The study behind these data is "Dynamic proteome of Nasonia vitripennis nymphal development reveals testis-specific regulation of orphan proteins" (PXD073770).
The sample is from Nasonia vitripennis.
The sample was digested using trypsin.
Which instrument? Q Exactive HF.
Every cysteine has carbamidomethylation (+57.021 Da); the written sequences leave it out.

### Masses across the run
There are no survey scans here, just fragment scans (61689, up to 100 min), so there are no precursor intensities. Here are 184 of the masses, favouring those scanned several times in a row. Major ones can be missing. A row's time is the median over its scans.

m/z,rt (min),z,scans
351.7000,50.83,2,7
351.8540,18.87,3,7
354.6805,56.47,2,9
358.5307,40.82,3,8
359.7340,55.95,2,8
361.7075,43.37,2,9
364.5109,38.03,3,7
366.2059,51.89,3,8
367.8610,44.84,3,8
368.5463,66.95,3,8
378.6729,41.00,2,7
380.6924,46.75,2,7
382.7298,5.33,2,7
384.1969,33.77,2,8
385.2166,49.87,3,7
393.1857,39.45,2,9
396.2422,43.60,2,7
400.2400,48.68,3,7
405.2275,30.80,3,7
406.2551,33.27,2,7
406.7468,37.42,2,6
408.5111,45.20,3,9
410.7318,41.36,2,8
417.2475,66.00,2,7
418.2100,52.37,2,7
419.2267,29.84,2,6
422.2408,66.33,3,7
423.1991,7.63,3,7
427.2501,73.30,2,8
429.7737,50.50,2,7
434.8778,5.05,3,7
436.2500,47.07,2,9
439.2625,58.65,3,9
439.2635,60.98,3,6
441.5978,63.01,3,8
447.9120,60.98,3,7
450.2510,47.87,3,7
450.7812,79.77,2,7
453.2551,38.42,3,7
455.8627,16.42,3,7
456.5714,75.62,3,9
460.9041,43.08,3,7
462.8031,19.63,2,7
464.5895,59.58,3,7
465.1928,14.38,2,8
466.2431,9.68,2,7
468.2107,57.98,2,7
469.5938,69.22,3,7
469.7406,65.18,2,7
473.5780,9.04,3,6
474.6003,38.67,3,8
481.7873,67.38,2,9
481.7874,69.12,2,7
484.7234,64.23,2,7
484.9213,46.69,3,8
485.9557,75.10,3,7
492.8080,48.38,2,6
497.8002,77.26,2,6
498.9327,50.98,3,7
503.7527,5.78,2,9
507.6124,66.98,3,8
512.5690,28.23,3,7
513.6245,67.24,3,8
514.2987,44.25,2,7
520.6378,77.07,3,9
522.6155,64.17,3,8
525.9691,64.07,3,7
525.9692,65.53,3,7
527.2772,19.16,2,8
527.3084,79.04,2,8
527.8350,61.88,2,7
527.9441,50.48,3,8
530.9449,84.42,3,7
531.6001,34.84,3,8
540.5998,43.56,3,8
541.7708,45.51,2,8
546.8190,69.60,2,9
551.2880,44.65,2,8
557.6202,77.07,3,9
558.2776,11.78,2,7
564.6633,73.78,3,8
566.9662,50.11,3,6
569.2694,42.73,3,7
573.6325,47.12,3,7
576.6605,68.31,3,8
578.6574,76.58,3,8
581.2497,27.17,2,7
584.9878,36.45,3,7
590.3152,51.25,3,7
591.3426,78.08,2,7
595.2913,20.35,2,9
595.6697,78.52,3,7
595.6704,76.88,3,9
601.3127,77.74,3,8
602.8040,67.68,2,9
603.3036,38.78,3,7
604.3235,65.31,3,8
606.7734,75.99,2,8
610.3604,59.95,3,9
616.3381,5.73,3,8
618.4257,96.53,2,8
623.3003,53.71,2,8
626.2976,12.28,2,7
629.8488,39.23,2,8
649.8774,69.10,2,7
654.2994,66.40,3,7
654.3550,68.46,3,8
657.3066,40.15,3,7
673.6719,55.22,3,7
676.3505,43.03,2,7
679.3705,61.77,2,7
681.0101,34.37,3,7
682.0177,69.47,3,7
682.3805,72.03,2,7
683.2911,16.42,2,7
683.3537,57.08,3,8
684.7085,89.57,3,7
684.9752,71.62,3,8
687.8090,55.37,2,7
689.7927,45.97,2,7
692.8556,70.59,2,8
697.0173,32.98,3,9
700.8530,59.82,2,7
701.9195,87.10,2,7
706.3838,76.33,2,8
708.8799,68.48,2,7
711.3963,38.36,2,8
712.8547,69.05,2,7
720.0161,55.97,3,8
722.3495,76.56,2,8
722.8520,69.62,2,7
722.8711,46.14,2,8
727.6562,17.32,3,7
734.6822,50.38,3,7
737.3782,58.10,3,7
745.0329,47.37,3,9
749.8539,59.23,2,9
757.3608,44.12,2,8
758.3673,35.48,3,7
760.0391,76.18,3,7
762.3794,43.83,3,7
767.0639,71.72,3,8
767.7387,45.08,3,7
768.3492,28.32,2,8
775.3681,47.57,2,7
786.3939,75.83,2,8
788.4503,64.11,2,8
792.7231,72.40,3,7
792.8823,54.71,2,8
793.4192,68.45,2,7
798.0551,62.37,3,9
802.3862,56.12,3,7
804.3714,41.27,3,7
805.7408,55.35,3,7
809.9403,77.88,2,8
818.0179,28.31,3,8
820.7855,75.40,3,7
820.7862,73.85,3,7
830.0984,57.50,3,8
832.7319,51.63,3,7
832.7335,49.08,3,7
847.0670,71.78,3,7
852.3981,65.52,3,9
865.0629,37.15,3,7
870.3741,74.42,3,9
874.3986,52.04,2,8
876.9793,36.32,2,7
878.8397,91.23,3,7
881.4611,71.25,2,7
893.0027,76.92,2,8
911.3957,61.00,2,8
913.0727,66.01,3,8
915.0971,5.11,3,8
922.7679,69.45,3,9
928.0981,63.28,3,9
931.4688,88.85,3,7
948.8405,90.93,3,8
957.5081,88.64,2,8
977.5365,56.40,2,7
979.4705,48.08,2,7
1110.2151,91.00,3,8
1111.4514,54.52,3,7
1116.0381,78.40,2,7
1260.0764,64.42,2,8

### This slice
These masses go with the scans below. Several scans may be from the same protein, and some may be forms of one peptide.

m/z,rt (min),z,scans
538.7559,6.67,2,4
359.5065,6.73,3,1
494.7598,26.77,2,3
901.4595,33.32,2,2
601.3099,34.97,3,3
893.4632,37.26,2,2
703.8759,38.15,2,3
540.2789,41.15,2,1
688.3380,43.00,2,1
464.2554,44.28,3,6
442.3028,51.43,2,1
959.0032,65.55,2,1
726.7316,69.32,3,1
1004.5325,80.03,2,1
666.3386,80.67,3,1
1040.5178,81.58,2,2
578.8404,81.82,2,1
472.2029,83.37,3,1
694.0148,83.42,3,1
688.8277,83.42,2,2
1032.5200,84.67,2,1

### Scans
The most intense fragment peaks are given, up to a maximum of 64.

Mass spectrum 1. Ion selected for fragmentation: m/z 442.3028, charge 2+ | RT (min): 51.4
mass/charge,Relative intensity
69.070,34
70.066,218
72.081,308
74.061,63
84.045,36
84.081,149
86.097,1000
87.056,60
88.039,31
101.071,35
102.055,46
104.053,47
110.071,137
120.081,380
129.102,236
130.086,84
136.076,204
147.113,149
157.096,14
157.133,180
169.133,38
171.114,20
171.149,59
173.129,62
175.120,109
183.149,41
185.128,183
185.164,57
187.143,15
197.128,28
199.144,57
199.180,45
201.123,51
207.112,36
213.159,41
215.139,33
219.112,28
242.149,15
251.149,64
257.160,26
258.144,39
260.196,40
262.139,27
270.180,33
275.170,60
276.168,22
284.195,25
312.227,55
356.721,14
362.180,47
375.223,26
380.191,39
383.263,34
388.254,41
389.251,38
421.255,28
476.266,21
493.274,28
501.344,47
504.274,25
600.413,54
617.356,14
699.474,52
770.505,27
Matches:
  IAVVLIQK (very high)
Peak assignments: 72.08 imm V, 84.05 imm Q-NH3, 84.08 imm K-NH3, 86.10 imm L/I, 101.07 imm Q, 129.10 y1-H2O, 130.09 y1-NH3, 147.11 y1, 157.13 a2, 171.11 int. AV, 171.15 int. VV-CO, 185.13 b2, 185.16 int. VL-CO, 199.14 int. VV, 213.16 int. VL, 242.15 int. IQ, 257.16 y2-H2O, 258.14 y2-NH3, 270.18 int. AVV, 275.17 y2, 284.20 b3, 312.23 int. VVL, 383.26 b4, 388.25 y3, 501.34 y4, 600.41 y5, 699.47 y6, 770.51 y7

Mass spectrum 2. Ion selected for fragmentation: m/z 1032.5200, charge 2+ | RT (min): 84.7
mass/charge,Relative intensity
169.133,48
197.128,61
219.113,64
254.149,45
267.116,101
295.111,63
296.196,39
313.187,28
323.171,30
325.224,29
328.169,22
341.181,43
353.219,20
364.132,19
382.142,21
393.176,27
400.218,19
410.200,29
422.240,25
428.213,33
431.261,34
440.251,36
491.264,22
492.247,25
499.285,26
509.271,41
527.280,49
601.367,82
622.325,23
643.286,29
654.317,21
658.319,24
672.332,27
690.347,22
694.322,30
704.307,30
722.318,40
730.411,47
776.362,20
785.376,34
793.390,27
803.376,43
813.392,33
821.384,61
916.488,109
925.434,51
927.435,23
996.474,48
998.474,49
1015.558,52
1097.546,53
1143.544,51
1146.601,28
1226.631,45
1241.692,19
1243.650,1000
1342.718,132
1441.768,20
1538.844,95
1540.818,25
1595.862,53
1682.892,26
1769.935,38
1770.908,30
Matches:
  YMSSGPVVPMVWEGLNAVK (very high)
Peak assignments: 169.13 int. PV-CO, 197.13 int. PV, 254.15 int. GPV, 267.12 a2, 295.11 b2, 296.20 int. PVV, 328.17 int. VPM, 341.18 int. SGPV, 353.22 int. GPVV, 364.13 b3-H2O, 382.14 b3, 431.26 y4, 601.37 y6, 622.33 y11++, 643.29 int. PMVWE, 694.32 a7, 704.31 b7-H2O, 722.32 b7, 730.41 y7, 793.39 a8, 803.38 b8-H2O, 821.38 b8, 916.49 y8, 1015.56 y9, 1146.60 y10, 1226.63 y11-NH3, 1243.65 y11, 1342.72 y12, 1538.84 y14, 1595.86 y15, 1682.89 y16, 1769.94 y17

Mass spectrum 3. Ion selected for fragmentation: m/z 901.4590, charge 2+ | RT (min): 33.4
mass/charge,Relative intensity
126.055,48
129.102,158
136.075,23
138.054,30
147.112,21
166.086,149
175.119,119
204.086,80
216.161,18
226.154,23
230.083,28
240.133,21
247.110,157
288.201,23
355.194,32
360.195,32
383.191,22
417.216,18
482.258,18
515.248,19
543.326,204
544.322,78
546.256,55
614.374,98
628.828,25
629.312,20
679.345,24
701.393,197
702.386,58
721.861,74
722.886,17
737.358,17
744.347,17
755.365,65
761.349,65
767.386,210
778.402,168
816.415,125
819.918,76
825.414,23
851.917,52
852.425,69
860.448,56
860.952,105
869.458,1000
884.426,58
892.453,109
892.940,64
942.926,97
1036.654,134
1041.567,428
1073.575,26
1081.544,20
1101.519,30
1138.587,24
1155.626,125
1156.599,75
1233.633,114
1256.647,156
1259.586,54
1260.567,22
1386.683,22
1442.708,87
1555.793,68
Matches:
  VM(ox)LGETNPKDSAPGTIR (very high)
Peak assignments: 175.12 y1, 226.15 int. PK, 247.11 b2, 288.20 y2, 360.20 b3, 417.22 b4, 482.26 b5-CH4SO, 543.33 y5, 546.26 b5, 614.37 y6, 628.83 y12++, 701.39 y7, 721.86 y14++, 761.35 b7, 778.40 y15++, 816.42 y8, 819.92 y16-CH4SO++, 851.92 y16++, 852.43 y16++ isotope, 869.46 prec-CH4SO++, 892.45 prec-H2O++, 892.94 prec-NH3++, 1041.57 y10, 1101.52 b10, 1138.59 y11-NH3, 1155.63 y11, 1256.65 y12, 1259.59 b12, 1442.71 y14, 1555.79 y15

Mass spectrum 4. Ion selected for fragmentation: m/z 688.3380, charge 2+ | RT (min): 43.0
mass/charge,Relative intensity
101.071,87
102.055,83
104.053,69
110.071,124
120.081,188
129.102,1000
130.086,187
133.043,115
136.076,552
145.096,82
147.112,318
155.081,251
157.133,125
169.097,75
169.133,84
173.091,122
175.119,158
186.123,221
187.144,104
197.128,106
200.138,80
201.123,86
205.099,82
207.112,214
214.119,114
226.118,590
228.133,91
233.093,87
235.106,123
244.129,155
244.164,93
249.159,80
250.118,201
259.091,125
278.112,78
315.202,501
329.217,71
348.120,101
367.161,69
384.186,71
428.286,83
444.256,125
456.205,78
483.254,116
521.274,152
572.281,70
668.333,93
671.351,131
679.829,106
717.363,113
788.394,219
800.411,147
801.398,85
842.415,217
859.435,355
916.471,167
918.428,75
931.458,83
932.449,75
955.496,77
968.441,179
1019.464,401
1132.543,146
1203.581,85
Matches:
  ATALCAACELPAK (very high)
Peak assignments: 102.06 imm E, 129.10 y1-H2O, 130.09 y1-NH3, 133.04 imm C(cam), 145.10 a2, 147.11 y1, 155.08 b2-H2O, 173.09 b2, 200.14 y2-H2O, 201.12 y2-NH3, 226.12 b3-H2O, 244.13 b3, 315.20 y3, 428.29 y4, 679.83 prec-NH3++, 717.36 y6, 788.39 y7, 859.44 y8, 1019.46 y9, 1132.54 y10, 1203.58 y11

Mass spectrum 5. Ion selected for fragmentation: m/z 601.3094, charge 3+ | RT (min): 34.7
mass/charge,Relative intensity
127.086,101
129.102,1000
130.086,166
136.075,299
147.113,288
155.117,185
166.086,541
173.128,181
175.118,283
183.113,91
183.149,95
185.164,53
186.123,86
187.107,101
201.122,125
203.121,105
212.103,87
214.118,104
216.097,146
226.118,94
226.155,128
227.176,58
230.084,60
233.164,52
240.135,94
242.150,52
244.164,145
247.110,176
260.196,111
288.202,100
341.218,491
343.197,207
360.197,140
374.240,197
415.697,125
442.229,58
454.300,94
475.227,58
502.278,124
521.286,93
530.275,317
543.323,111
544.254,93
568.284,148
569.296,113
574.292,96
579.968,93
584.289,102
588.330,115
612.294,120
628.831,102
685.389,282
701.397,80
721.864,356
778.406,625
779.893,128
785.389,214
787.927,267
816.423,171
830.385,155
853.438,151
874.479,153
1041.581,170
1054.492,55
Same neutral mass as scan 3, at another charge. Shared peaks include scan 3's y1, y2, y5, y7, y8, y12++, y14++ and y15++.
Matches:
  VM(ox)LGETNPKDSAPGTIR (very high)
Peak assignments: 175.12 y1, 183.11 b2-CH4SO, 186.12 y3-H2O++, 226.12 int. APG, 247.11 b2, 288.20 y2, 360.20 b3, 521.29 y10++, 543.32 y5, 568.28 y16+++, 628.83 y12++, 701.40 y7, 721.86 y14++, 778.41 y15++, 816.42 y8

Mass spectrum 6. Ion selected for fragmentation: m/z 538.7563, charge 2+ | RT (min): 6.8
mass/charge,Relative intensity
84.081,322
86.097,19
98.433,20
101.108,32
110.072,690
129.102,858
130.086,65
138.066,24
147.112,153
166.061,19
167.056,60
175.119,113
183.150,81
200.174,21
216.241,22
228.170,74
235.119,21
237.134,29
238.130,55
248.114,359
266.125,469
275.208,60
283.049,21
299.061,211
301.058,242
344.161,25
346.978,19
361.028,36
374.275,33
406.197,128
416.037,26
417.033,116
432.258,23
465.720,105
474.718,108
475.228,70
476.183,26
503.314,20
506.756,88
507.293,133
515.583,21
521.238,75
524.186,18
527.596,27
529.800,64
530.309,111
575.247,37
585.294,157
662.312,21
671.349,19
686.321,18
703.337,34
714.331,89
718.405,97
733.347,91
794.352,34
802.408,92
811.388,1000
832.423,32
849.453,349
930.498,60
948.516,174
Matches:
  GAHPEHCIR (very high)
Peak assignments: 86.10 imm L/I, 110.07 imm H, 175.12 y1, 235.12 int. HP, 238.13 a3, 248.11 b3-H2O, 266.13 b3, 406.20 y6++, 465.72 y7-H2O++, 585.29 y4, 714.33 y5, 811.39 y6

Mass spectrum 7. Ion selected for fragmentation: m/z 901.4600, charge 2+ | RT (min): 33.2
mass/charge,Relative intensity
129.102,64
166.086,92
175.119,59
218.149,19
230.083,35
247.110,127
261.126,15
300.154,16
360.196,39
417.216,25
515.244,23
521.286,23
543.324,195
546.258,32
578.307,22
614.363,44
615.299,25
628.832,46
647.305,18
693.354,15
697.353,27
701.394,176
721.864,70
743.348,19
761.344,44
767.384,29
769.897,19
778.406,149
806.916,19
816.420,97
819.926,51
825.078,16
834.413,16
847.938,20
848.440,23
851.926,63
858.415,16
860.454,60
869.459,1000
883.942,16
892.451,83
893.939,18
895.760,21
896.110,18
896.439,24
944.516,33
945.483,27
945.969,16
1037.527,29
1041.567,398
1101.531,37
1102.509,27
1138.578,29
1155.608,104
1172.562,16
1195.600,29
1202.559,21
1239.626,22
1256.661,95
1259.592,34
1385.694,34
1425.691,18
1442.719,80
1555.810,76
The same neutral mass as scan 5, at another charge. Shared peaks include that scan's y1, y5, y7, y8, y10++, y12++, y14++ and y15++.
Matches:
  VM(ox)LGETNPKDSAPGTIR (very high)
Peak assignments: 175.12 y1, 247.11 b2, 261.13 int. M(ox)L, 300.15 int. LGE, 360.20 b3, 417.22 b4, 521.29 y10++, 543.32 y5, 546.26 b5, 578.31 y11++, 614.36 y6, 628.83 y12++, 647.31 b6, 693.35 y13++, 697.35 b7-CH4SO, 701.39 y7, 721.86 y14++, 761.34 b7, 769.90 y15-NH3++, 778.41 y15++, 816.42 y8, 819.93 y16-CH4SO++, 851.93 y16++, 869.46 prec-CH4SO++, 892.45 prec-H2O++, 944.52 y9, 1037.53 b10-CH4SO, 1041.57 y10, 1101.53 b10, 1138.58 y11-NH3, 1155.61 y11, 1195.60 b12-CH4SO, 1239.63 y12-NH3, 1256.66 y12, 1259.59 b12, 1385.69 y13, 1425.69 y14-NH3, 1442.72 y14, 1555.81 y15

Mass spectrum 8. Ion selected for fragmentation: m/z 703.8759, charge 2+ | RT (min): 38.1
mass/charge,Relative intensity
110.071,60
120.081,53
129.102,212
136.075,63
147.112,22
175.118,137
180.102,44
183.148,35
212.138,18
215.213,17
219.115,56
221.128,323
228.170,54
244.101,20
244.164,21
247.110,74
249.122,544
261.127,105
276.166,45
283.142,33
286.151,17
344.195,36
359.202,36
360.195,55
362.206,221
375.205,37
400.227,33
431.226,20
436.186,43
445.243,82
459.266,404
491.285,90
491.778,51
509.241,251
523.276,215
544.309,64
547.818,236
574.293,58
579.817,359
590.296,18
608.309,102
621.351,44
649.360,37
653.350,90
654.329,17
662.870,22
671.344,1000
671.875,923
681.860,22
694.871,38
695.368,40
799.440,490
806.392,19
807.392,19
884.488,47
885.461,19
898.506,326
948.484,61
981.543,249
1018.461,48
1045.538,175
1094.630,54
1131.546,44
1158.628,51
Matches:
  TFIM(ox)VKPDGVQR (very high)
Peak assignments: 120.08 imm F, 175.12 y1, 219.12 int. M(ox)V-CO, 221.13 a2, 228.17 int. VK, 247.11 int. M(ox)V, 249.12 b2, 261.13 int. IM(ox), 286.15 y2-NH3, 344.20 b3-H2O, 360.20 b6-NH3++, 362.21 b3, 375.21 int. M(ox)VK, 400.23 y7++, 445.24 b4-CH4SO, 459.27 y4, 509.24 b4, 523.28 y9++, 544.31 b5-CH4SO, 547.82 y10-CH4SO++, 574.29 y5, 579.82 y10++, 590.30 b5-H2O, 608.31 b5, 621.35 y11-CH4SO++, 653.35 y11++, 671.34 y6, 671.88 prec-CH4SO++, 694.87 prec-H2O++, 695.37 prec-NH3++, 799.44 y7, 884.49 b8-CH4SO, 898.51 y8, 948.48 b8, 981.54 y9-CH4SO, 1045.54 y9, 1094.63 y10-CH4SO, 1158.63 y10

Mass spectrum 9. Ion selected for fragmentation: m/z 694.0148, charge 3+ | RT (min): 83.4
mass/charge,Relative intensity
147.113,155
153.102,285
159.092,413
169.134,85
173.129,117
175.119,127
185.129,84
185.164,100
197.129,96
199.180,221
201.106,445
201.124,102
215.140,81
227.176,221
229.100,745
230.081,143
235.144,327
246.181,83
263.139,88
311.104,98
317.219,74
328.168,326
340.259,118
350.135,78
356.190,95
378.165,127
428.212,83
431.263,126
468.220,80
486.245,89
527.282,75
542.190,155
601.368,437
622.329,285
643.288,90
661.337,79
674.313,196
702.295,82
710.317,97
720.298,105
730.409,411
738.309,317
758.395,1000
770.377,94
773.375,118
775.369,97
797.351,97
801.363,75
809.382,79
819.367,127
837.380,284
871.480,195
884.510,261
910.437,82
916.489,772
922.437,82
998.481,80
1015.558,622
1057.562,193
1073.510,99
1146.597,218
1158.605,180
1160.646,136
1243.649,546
Against scan 2, the neutral mass is about 16.00 Da heavier. Shared peaks include scan 2's y4, y6, y7, y8, y9, y10, y11 and y11++. Shifted by that mass: scan 2's b2 to 311.10, b7 to 738.31, b8 to 837.38.
Matches:
  YM(ox)SSGPVVPMVWEGLNAVK (very high)
Peak assignments: 147.11 y1, 159.09 imm W, 169.13 int. PV-CO, 197.13 int. PV, 201.11 int. PM-CO, 229.10 int. PM, 246.18 y2, 311.10 b2, 317.22 y3, 328.17 int. VPM, 356.19 int. GLNA, 431.26 y4, 542.19 b5, 601.37 y6, 622.33 y11++, 643.29 int. PMVWE, 674.31 b7-CH4SO, 710.32 a7, 720.30 b7-H2O, 730.41 y7, 738.31 b7, 809.38 a8, 819.37 b8-H2O, 837.38 b8, 916.49 y8, 1015.56 y9, 1146.60 y10, 1243.65 y11

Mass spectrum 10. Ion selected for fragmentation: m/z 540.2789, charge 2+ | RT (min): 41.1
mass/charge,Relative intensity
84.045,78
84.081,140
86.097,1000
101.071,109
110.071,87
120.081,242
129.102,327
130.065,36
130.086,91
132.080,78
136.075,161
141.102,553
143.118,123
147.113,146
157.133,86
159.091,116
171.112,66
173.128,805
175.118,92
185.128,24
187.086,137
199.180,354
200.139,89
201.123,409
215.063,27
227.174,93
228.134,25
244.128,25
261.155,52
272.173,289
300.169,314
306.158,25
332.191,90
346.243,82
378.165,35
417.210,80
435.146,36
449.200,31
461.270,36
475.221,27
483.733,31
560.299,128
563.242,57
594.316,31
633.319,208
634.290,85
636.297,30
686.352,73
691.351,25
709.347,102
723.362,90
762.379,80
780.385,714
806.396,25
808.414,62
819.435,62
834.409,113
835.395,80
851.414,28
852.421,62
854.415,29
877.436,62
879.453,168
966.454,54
Matches:
  LWFGDDKAK (very high)
Peak assignments: 84.08 imm K-NH3, 86.10 imm L/I, 120.08 imm F, 129.10 y1-H2O, 130.09 y1-NH3, 147.11 y1, 159.09 imm W, 200.14 y2-H2O, 201.12 y2-NH3, 244.13 int. DK, 272.17 a2, 300.17 b2, 346.24 y3, 435.15 int. FGDD, 461.27 y4, 475.22 y8-NH3++, 483.73 y8++, 633.32 y6, 762.38 y7-H2O, 780.39 y7, 966.45 y8

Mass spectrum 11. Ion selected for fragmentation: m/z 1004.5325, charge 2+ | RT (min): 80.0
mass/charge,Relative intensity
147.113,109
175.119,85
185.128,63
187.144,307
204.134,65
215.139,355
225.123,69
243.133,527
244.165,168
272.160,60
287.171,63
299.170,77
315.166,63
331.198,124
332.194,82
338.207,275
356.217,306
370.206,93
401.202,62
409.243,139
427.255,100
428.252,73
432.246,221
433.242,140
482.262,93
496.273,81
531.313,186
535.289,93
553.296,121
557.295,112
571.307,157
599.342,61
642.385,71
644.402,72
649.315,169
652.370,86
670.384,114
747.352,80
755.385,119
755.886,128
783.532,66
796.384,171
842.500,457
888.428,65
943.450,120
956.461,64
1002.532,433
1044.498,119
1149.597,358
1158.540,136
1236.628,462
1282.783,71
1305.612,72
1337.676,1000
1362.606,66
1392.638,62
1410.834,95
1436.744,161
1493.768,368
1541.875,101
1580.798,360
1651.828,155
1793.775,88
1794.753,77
Matches:
  ELLASGVTSFCPTLVTSPK via the M+1 peak (very high)
Peak assignments: 147.11 y1, 185.13 int. LA, 215.14 a2, 225.12 b2-H2O, 243.13 b2, 244.17 y2, 272.16 int. LAS, 315.17 int. ASGV, 331.20 y3, 338.21 b3-H2O, 356.22 b3, 409.24 b4-H2O, 427.26 b4, 432.25 y4, 496.27 b5-H2O, 531.31 y5, 553.30 b6-H2O, 571.31 b6, 599.34 int. PTLVTS, 642.39 a7, 644.40 y6, 652.37 b7-H2O, 670.38 b7, 842.50 y8, 1002.53 y9, 1149.60 y10, 1236.63 y11, 1337.68 y12, 1436.74 y13, 1493.77 y14, 1580.80 y15, 1651.83 y16

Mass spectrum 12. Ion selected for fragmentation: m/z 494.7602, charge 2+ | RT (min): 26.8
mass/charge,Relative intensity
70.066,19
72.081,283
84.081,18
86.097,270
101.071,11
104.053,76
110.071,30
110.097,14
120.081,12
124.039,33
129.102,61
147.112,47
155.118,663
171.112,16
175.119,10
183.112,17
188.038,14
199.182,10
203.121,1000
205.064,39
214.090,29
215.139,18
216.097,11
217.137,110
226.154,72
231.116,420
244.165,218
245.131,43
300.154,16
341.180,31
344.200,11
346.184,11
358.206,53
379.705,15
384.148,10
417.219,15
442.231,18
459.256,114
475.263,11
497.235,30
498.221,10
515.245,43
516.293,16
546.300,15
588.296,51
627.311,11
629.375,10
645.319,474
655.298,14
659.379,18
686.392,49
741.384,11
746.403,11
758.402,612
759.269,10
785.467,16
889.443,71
Matches:
  VMLGETNPK (very high)
Peak assignments: 70.07 imm P, 72.08 imm V, 84.08 imm K-NH3, 86.10 imm L/I, 104.05 imm M, 129.10 y1-H2O, 147.11 y1, 171.11 int. LG, 203.12 a2, 216.10 int. TN, 217.14 int. ML-CO, 226.15 y2-H2O, 231.12 b2, 244.17 y2, 245.13 int. ML, 300.15 int. LGE, 341.18 y3-NH3, 344.20 b3, 358.21 y3, 379.71 y7++, 442.23 y4-NH3, 459.26 y4, 588.30 y5, 627.31 y6-H2O, 645.32 y6, 758.40 y7, 889.44 y8
Probable second peptide in the scan: GM(ox)VGIVAGGGR [z=2] - 175.12 y1, 205.06 b2, 346.18 y4, 417.22 y5, 629.38 y7, 686.39 y8, 785.47 y9

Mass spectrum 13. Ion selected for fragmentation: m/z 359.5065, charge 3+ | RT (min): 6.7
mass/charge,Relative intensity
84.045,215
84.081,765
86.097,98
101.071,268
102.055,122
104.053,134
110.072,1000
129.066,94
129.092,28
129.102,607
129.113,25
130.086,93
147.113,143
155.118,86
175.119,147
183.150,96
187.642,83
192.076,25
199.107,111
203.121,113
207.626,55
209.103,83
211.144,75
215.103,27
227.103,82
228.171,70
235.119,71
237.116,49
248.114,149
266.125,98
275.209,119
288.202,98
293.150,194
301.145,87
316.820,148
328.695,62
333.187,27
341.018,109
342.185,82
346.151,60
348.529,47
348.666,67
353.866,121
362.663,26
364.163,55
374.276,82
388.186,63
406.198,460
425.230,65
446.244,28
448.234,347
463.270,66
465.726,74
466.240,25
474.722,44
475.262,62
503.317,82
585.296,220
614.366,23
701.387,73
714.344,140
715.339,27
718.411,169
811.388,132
Same neutral mass as scan 6, in a different charge state and at about the same time. The peaks in common include scan 6's b3, y1, y4, y6 and y6++.
Matches:
  GAHPEHCIR (very high)
Peak assignments: 84.05 imm E-H2O, 86.10 imm L/I, 101.07 a2, 102.06 imm E, 110.07 imm H, 129.07 b2, 129.11 imm R, 175.12 y1, 199.11 int. PE-CO, 209.10 int. AH, 227.10 int. PE, 235.12 int. HP, 248.11 b3-H2O, 266.13 b3, 288.20 y2, 293.15 y4++, 316.82 y7+++, 346.15 int. HPE-H2O, 348.67 y5-H2O++, 364.16 int. HPE, 406.20 y6++, 448.23 y3, 465.73 y7-H2O++, 474.72 y7++, 585.30 y4, 811.39 y6
Probable second peptide in the scan: KVMSQEVKK [z=3] - 147.11 y1, 228.17 b2, 275.21 y2, 374.28 y3, 446.24 b4, 503.32 y4, 718.41 y6

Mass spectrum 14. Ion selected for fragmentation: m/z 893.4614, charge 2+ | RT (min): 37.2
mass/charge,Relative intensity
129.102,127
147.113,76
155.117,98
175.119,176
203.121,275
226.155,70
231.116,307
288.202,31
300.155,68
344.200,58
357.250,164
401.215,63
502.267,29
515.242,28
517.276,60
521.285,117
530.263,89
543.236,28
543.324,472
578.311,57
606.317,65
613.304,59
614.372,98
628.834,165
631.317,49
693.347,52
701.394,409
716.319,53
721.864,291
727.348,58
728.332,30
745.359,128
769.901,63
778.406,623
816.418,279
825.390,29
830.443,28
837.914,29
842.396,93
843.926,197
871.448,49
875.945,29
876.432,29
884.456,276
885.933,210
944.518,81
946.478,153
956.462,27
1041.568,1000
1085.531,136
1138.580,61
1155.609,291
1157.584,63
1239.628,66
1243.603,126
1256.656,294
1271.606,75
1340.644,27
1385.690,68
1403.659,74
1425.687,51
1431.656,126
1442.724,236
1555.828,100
Against scan 3, this peptide measures about 16.00 Da lighter. Shared peaks include scan 3's y8, y10, y11, y12, y12++, y14, y14++ and y15++. Moved by the same mass: that scan's b2 to 231.12, b3 to 344.20, b4 to 401.22, b5 to 530.26, b7 to 745.36.
Matches:
  VMLGETNPKDSAPGTIR (very high)
Peak assignments: 175.12 y1, 203.12 a2, 226.16 int. PK, 231.12 b2, 288.20 y2, 300.16 int. LGE, 344.20 b3, 401.22 b4, 502.27 a5, 521.29 y10++, 530.26 b5, 543.32 y5, 578.31 y11++, 613.30 b6-H2O, 614.37 y6, 628.83 y12++, 631.32 b6, 693.35 y13++, 701.39 y7, 721.86 y14++, 727.35 b7-H2O, 728.33 b7-NH3, 745.36 b7, 769.90 y15-NH3++, 778.41 y15++, 816.42 y8, 825.39 b8-NH3, 842.40 b8, 843.93 y16++, 884.46 prec-H2O++, 944.52 y9, 1041.57 y10, 1085.53 b10, 1138.58 y11-NH3, 1155.61 y11, 1239.63 y12-NH3, 1243.60 b12, 1256.66 y12, 1340.64 b13, 1385.69 y13, 1425.69 y14-NH3, 1442.72 y14, 1555.83 y15

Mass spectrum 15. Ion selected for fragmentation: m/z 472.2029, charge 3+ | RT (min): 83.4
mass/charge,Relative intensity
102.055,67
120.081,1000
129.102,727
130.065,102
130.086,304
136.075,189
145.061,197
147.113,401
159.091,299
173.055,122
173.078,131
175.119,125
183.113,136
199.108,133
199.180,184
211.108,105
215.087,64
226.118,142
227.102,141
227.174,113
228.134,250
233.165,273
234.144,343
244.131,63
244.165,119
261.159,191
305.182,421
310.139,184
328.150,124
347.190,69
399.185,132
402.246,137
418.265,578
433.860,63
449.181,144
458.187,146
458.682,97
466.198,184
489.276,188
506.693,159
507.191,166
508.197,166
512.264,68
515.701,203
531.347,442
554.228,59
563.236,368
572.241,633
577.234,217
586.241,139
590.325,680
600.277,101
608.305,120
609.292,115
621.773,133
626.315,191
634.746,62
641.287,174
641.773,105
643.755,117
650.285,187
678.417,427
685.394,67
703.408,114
Matches:
  DGVIDWASWAEK and a calcium ion in place of two protons (+37.947 Da), position not fixed by the fragments (high)
Peak assignments: 102.06 imm E, 129.10 y1-H2O, 130.09 y1-NH3, 145.06 a2, 147.11 y1, 159.09 imm W, 173.06 b2, 244.13 a3, 347.19 y3, 433.86 y11+++, 466.20 prec-H2O+++, 506.69 y8-H2O++, 507.19 y8-NH3++, 515.70 y8++, 563.24 y9-H2O++, 572.24 y9++, 621.77 y10++, 641.29 y11-H2O++, 641.77 y11-NH3++, 650.29 y11++

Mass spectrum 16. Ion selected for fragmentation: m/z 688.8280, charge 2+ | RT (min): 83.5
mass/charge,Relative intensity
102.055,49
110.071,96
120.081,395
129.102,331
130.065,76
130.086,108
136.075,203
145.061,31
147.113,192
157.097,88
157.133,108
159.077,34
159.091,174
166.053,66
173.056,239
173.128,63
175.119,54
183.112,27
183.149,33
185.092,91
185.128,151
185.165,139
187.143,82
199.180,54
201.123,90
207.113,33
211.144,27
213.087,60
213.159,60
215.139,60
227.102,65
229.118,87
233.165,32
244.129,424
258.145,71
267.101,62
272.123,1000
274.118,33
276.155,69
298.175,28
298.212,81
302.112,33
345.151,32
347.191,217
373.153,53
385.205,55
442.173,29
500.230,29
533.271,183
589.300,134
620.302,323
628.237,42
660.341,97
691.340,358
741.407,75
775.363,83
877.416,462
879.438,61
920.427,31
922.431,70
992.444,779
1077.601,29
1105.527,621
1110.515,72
Against scan 15, the neutral mass is about 37.95 Da lighter. Recurring here: that scan's b2, y1 and y3.
Matches:
  DGVIDWASWAEK (very high)
Peak assignments: 102.06 imm E, 129.10 y1-H2O, 130.09 y1-NH3, 145.06 a2, 147.11 y1, 157.10 int. GV, 159.08 int. AS, 159.09 imm W, 173.06 b2, 185.17 int. VI-CO, 201.12 int. ID-CO, 213.16 int. VI, 229.12 int. ID, 244.13 a3, 258.15 y2-H2O, 272.12 b3, 274.12 int. SW, 276.16 y2, 302.11 int. DW, 347.19 y3, 385.21 b4, 500.23 b5, 533.27 y4, 620.30 y5, 691.34 y6, 877.42 y7, 992.44 y8, 1105.53 y9
Probable second peptide in the scan: LALVTGGEIVSTFDAPDMVK [z=3] - 185.13 b2, 298.21 b3, 589.30 y5, 660.34 y6, 741.41 b8, 775.36 y7, 922.43 y8, 1110.52 y10

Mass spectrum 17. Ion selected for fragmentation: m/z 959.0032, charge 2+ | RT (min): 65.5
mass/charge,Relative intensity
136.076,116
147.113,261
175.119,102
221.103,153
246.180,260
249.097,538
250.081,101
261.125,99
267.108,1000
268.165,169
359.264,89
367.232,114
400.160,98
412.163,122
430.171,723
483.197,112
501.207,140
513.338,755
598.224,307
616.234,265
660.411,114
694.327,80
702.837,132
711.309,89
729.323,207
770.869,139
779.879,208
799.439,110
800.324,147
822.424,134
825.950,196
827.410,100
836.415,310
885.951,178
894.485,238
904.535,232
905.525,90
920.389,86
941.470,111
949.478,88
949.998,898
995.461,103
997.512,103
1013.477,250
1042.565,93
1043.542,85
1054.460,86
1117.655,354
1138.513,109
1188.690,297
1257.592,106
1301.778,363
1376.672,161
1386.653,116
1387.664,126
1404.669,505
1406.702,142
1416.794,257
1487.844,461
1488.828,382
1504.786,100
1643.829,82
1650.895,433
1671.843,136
Matches:
  EHYADLAGRPFFPGLVK (very high)
Peak assignments: 136.08 imm Y, 147.11 y1, 246.18 y2, 249.10 b2-H2O, 267.11 b2, 268.17 int. PGL, 359.26 y3, 367.23 int. PGLV, 412.16 b3-H2O, 430.17 b3, 483.20 b4-H2O, 501.21 b4, 513.34 y5, 598.22 b5-H2O, 616.23 b5, 660.41 y6, 694.33 b12-NH3++, 702.84 b12++, 711.31 b6-H2O, 729.32 b6, 770.87 b14-H2O++, 779.88 b14++, 825.95 y15++, 827.41 b15-H2O++, 836.42 b15++, 885.95 b16++, 894.49 y16++, 904.54 y8, 950.00 prec-H2O++, 995.46 b9-H2O, 1013.48 b9, 1117.66 y10, 1188.69 y11, 1257.59 b11, 1301.78 y12, 1376.67 a12, 1386.65 b12-H2O, 1387.66 b12-H2O isotope, 1404.67 b12, 1416.79 y13, 1487.84 y14, 1643.83 a15, 1650.90 y15, 1671.84 b15

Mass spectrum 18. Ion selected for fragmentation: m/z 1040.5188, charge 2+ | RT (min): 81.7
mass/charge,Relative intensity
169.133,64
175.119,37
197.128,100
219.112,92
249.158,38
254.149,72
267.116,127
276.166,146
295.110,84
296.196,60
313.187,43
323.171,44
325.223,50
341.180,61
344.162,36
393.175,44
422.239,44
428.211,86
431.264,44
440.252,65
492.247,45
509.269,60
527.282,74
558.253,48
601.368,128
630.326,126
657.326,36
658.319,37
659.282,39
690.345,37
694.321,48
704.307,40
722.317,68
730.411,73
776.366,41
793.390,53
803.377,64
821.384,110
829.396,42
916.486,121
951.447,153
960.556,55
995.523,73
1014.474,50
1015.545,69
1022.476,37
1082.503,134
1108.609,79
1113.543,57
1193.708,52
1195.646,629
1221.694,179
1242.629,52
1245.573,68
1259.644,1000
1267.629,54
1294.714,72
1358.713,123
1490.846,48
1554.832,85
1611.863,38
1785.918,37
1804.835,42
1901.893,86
The same neutral mass as scan 9, in a different charge state, but 2 min earlier. A modification may sit on another residue here, which would move the fragments between the two sites. Shared peaks include that scan's y4, y6, y7, y8 and y9.
Matches:
  YMSSGPVVPM(ox)VWEGLNAVK (very high)
Peak assignments: 169.13 int. PV-CO, 197.13 int. PV, 254.15 int. GPV, 267.12 a2, 295.11 b2, 296.20 int. PVV, 341.18 int. SGPV, 344.16 int. VPM(ox), 431.26 y4, 601.37 y6, 630.33 y11++, 659.28 int. PM(ox)VWE, 694.32 a7, 704.31 b7-H2O, 722.32 b7, 730.41 y7, 793.39 a8, 803.38 b8-H2O, 821.38 b8, 916.49 y8, 1015.55 y9, 1195.65 y11-CH4SO, 1242.63 y11-NH3, 1259.64 y11, 1294.71 y12-CH4SO, 1358.71 y12, 1554.83 y14, 1611.86 y15, 1785.92 y17

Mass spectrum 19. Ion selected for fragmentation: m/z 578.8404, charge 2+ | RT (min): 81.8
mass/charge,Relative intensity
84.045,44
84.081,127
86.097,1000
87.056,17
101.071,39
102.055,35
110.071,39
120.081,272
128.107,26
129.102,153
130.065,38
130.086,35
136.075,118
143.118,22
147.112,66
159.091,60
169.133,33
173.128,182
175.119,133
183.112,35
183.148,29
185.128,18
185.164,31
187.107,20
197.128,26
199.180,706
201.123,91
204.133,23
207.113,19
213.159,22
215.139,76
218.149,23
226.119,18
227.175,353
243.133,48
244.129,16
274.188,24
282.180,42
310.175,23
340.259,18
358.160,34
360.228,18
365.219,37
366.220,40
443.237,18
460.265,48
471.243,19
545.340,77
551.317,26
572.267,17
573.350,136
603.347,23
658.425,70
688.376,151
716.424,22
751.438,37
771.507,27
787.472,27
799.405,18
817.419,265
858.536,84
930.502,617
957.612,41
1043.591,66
Matches:
  IIIEDLWVR (very high)
Peak assignments: 84.05 imm E-H2O, 86.10 imm L/I, 102.06 imm E, 159.09 imm W, 175.12 y1, 199.18 a2, 215.14 int. IE-CO, 227.18 b2, 243.13 int. IE, 274.19 y2, 340.26 b3, 358.16 int. IED, 443.24 y3-NH3, 460.27 y3, 471.24 int. IIED, 573.35 y4, 688.38 y5, 799.41 y6-H2O, 817.42 y6, 930.50 y7, 1043.59 y8
Probable second peptide in the scan: VTVSLLGSLIR [z=2] - 201.12 b2, 545.34 y5, 658.43 y6, 771.51 y7, 858.54 y8, 957.61 y9

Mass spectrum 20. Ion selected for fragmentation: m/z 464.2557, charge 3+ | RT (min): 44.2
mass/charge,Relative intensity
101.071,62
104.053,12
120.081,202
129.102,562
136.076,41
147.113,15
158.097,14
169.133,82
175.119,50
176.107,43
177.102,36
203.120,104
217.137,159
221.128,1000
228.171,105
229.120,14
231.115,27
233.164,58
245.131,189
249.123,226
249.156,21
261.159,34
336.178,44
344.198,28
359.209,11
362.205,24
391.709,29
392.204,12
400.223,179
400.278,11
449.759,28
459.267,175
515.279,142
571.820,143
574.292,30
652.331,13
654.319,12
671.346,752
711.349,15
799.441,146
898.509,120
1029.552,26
Against scan 8, the neutral mass is about 15.99 Da lighter. Recurring here: that scan's b3, y1, y4, y5, y6, y7, y7++ and y8. Shifted by that mass, divided by the ion's charge: scan 8's y9 to 1029.55, y9++ to 515.28, y10++ to 571.82.
Matches:
  TFIMVKPDGVQR (very high)
Peak assignments: 101.07 imm Q, 104.05 imm M, 120.08 imm F, 175.12 y1, 217.14 int. IM-CO, 221.13 a2, 228.17 int. VK, 231.12 b2-H2O, 233.16 int. FI-CO, 245.13 int. IM, 249.12 b2, 261.16 int. FI, 336.18 y6++, 344.20 b3-H2O, 359.21 int. MVK, 362.21 b3, 391.71 y7-NH3++, 400.22 y7++, 449.76 y8++, 459.27 y4, 515.28 y9++, 571.82 y10++, 574.29 y5, 654.32 y6-NH3, 671.35 y6, 799.44 y7, 898.51 y8, 1029.55 y9

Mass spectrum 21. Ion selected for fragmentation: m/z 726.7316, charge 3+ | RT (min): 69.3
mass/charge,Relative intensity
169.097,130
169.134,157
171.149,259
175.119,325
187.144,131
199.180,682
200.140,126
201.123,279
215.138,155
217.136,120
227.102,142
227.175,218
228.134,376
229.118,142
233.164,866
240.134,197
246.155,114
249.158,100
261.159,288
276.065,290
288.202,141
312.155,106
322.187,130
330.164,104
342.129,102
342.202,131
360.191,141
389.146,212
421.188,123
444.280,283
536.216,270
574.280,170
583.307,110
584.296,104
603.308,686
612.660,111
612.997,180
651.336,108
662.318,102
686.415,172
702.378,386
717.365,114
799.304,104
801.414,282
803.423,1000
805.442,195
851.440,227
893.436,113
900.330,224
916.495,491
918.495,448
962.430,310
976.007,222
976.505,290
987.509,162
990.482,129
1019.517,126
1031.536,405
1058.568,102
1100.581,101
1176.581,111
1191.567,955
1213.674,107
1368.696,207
Matches:
  IIDPEKIFYDEKIEPTVK via the M+1 peak (high)
Peak assignments: 199.18 a2, 227.18 b2, 342.20 b3, 444.28 y4, 612.66 y15+++, 613.00 y15+++ isotope, 686.42 y6, 805.44 y13++, 918.50 y15++, 976.01 y16++, 976.51 y16++ isotope, 1058.57 y9, 1368.70 y11

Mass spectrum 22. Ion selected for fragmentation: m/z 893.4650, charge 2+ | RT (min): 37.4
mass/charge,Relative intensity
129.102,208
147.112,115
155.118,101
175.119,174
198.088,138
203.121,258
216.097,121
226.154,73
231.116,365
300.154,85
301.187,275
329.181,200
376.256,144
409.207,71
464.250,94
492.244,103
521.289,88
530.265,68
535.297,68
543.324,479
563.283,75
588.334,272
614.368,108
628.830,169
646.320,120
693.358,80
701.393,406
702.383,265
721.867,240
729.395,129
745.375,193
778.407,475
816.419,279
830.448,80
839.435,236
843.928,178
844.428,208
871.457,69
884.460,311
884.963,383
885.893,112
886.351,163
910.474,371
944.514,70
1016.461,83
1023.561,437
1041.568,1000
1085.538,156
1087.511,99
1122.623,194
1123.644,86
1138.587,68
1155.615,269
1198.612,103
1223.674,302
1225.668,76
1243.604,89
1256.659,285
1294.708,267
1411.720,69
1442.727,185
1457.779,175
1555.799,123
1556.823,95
Same precursor as scan 14 and at about the same time. Shared peaks include that scan's y12, y12++, y13++, y14, y14++, y15, y15++ and y16++.
Matches:
  VMLGETNPKDSAPGTIR (very high)
Peak assignments: 175.12 y1, 203.12 a2, 226.15 int. PK, 231.12 b2, 300.15 int. LGE, 464.25 y9-NH3++, 521.29 y10++, 530.27 b5, 543.32 y5, 614.37 y6, 628.83 y12++, 693.36 y13++, 701.39 y7, 721.87 y14++, 778.41 y15++, 816.42 y8, 843.93 y16++, 844.43 y16++ isotope, 884.46 prec-H2O++, 884.96 prec-H2O++ isotope, 944.51 y9, 1023.56 y10-H2O, 1041.57 y10, 1085.54 b10, 1138.59 y11-NH3, 1155.62 y11, 1243.60 b12, 1256.66 y12, 1442.73 y14, 1555.80 y15
Probable second peptide in the scan: ASGLYATVIAHNPDTKK [z=2] - 147.11 y1, 216.10 b3, 329.18 b4, 376.26 y3, 492.24 b5, 563.28 b6, 588.33 y5, 839.44 y7, 910.47 y8, 1122.62 y10, 1223.67 y11, 1294.71 y12, 1457.78 y13

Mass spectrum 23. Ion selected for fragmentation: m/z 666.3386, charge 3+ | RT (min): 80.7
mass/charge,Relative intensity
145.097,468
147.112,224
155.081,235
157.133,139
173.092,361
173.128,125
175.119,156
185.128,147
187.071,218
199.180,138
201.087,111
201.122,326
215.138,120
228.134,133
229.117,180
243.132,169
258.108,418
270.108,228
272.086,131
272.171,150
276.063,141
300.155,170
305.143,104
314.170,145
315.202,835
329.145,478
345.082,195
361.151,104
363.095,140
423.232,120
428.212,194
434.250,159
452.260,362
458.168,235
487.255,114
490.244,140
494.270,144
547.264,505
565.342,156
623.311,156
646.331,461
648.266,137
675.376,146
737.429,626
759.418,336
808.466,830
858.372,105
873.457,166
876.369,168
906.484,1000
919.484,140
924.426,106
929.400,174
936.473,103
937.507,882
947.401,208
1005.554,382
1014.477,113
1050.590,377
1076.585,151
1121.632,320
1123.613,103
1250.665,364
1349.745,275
Matches:
  ATDCSIVEALEAATLHPAK (very high)
Peak assignments: 145.10 a2, 147.11 y1, 155.08 b2-H2O, 157.13 int. AL-CO, 173.09 b2, 185.13 int. AL, 201.09 int. EA, 201.12 y2-NH3, 215.14 int. TL, 229.12 int. VE, 243.13 int. LE, 270.11 b3-H2O, 276.06 int. DC, 300.16 int. VEA, 314.17 int. EAL, 315.20 y3, 345.08 int. DCS-H2O, 361.15 int. CSI, 363.10 int. DCS, 423.23 int. ATLH, 434.25 y4-H2O, 452.26 y4, 565.34 y5, 648.27 b6, 675.38 y13++, 737.43 y7, 808.47 y8, 858.37 b8-H2O, 876.37 b8, 919.48 y9-H2O, 929.40 b9-H2O, 937.51 y9, 947.40 b9, 1050.59 y10, 1121.63 y11, 1250.67 y12, 1349.75 y13

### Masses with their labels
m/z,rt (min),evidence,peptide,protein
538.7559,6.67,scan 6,GAHPEHCIR,N-acetylglucosamine-6-phosphate deacetylase (A0A7M7Q8L4)
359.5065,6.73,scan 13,GAHPEHCIR,N-acetylglucosamine-6-phosphate deacetylase (A0A7M7Q8L4)
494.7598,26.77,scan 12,VMLGETNPK,Nucleoside diphosphate kinase (A0A7M7GFR3)
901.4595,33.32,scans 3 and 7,VM(ox)LGETNPKDSAPGTIR,Nucleoside diphosphate kinase (A0A7M7GFR3)
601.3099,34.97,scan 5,VM(ox)LGETNPKDSAPGTIR,Nucleoside diphosphate kinase (A0A7M7GFR3)
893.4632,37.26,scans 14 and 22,VMLGETNPKDSAPGTIR,Nucleoside diphosphate kinase (A0A7M7GFR3)
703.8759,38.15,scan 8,TFIM(ox)VKPDGVQR,Nucleoside diphosphate kinase (A0A7M7GFR3)
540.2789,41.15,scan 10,LWFGDDKAK,Nucleoside diphosphate kinase (A0A7M7GFR3)
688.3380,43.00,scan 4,ATALCAACELPAK,Trafficking protein particle complex subunit 11 (A0A7M7G6G4)
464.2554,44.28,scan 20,TFIMVKPDGVQR,Nucleoside diphosphate kinase (A0A7M7GFR3)
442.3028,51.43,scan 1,IAVVLIQK,Trafficking protein particle complex subunit 11 (A0A7M7G6G4)
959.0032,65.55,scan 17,EHYADLAGRPFFPGLVK,Nucleoside diphosphate kinase (A0A7M7GFR3)
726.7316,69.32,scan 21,IIDPEKIFYDEKIEPTVK via the M+1 peak,N-acetylglucosamine-6-phosphate deacetylase (A0A7M7Q8L4)
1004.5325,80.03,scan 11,ELLASGVTSFCPTLVTSPK via the M+1 peak,N-acetylglucosamine-6-phosphate deacetylase (A0A7M7Q8L4)
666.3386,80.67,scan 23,ATDCSIVEALEAATLHPAK,N-acetylglucosamine-6-phosphate deacetylase (A0A7M7Q8L4)
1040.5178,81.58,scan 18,YMSSGPVVPM(ox)VWEGLNAVK,Nucleoside diphosphate kinase (A0A7M7GFR3)
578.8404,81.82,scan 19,IIIEDLWVR,N-acetylglucosamine-6-phosphate deacetylase (A0A7M7Q8L4)
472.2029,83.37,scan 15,"DGVIDWASWAEK plus a calcium ion in place of two protons (+37.947 Da), site not determined",Nucleoside diphosphate kinase (A0A7M7GFR3)
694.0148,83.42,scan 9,YM(ox)SSGPVVPMVWEGLNAVK,Nucleoside diphosphate kinase (A0A7M7GFR3)
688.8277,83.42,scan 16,DGVIDWASWAEK,Nucleoside diphosphate kinase (A0A7M7GFR3)
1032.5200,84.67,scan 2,YMSSGPVVPMVWEGLNAVK,Nucleoside diphosphate kinase (A0A7M7GFR3)

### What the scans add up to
- Scans 1 and 4: 2 peptides of Trafficking protein particle complex subunit 11 (A0A7M7G6G4). These scans cover residues 130-137 and 154-166 of its 1092 residues.
- Scans 2, 3, 5, 7, 8, 9, 10, 12, 14, 15, 16, 17, 18, 20 and 22: 7 peptides of Nucleoside diphosphate kinase (A0A7M7GFR3). These scans cover residues 88-99, 131-166, 170-186, 213-221 and 223-234 of its 238 residues.
- Scans 6, 11, 13, 19, 21 and 23: 5 peptides of N-acetylglucosamine-6-phosphate deacetylase (A0A7M7Q8L4). These scans cover residues 23-31, 35-52, 94-112, 150-158 and 341-359 of its 409 residues.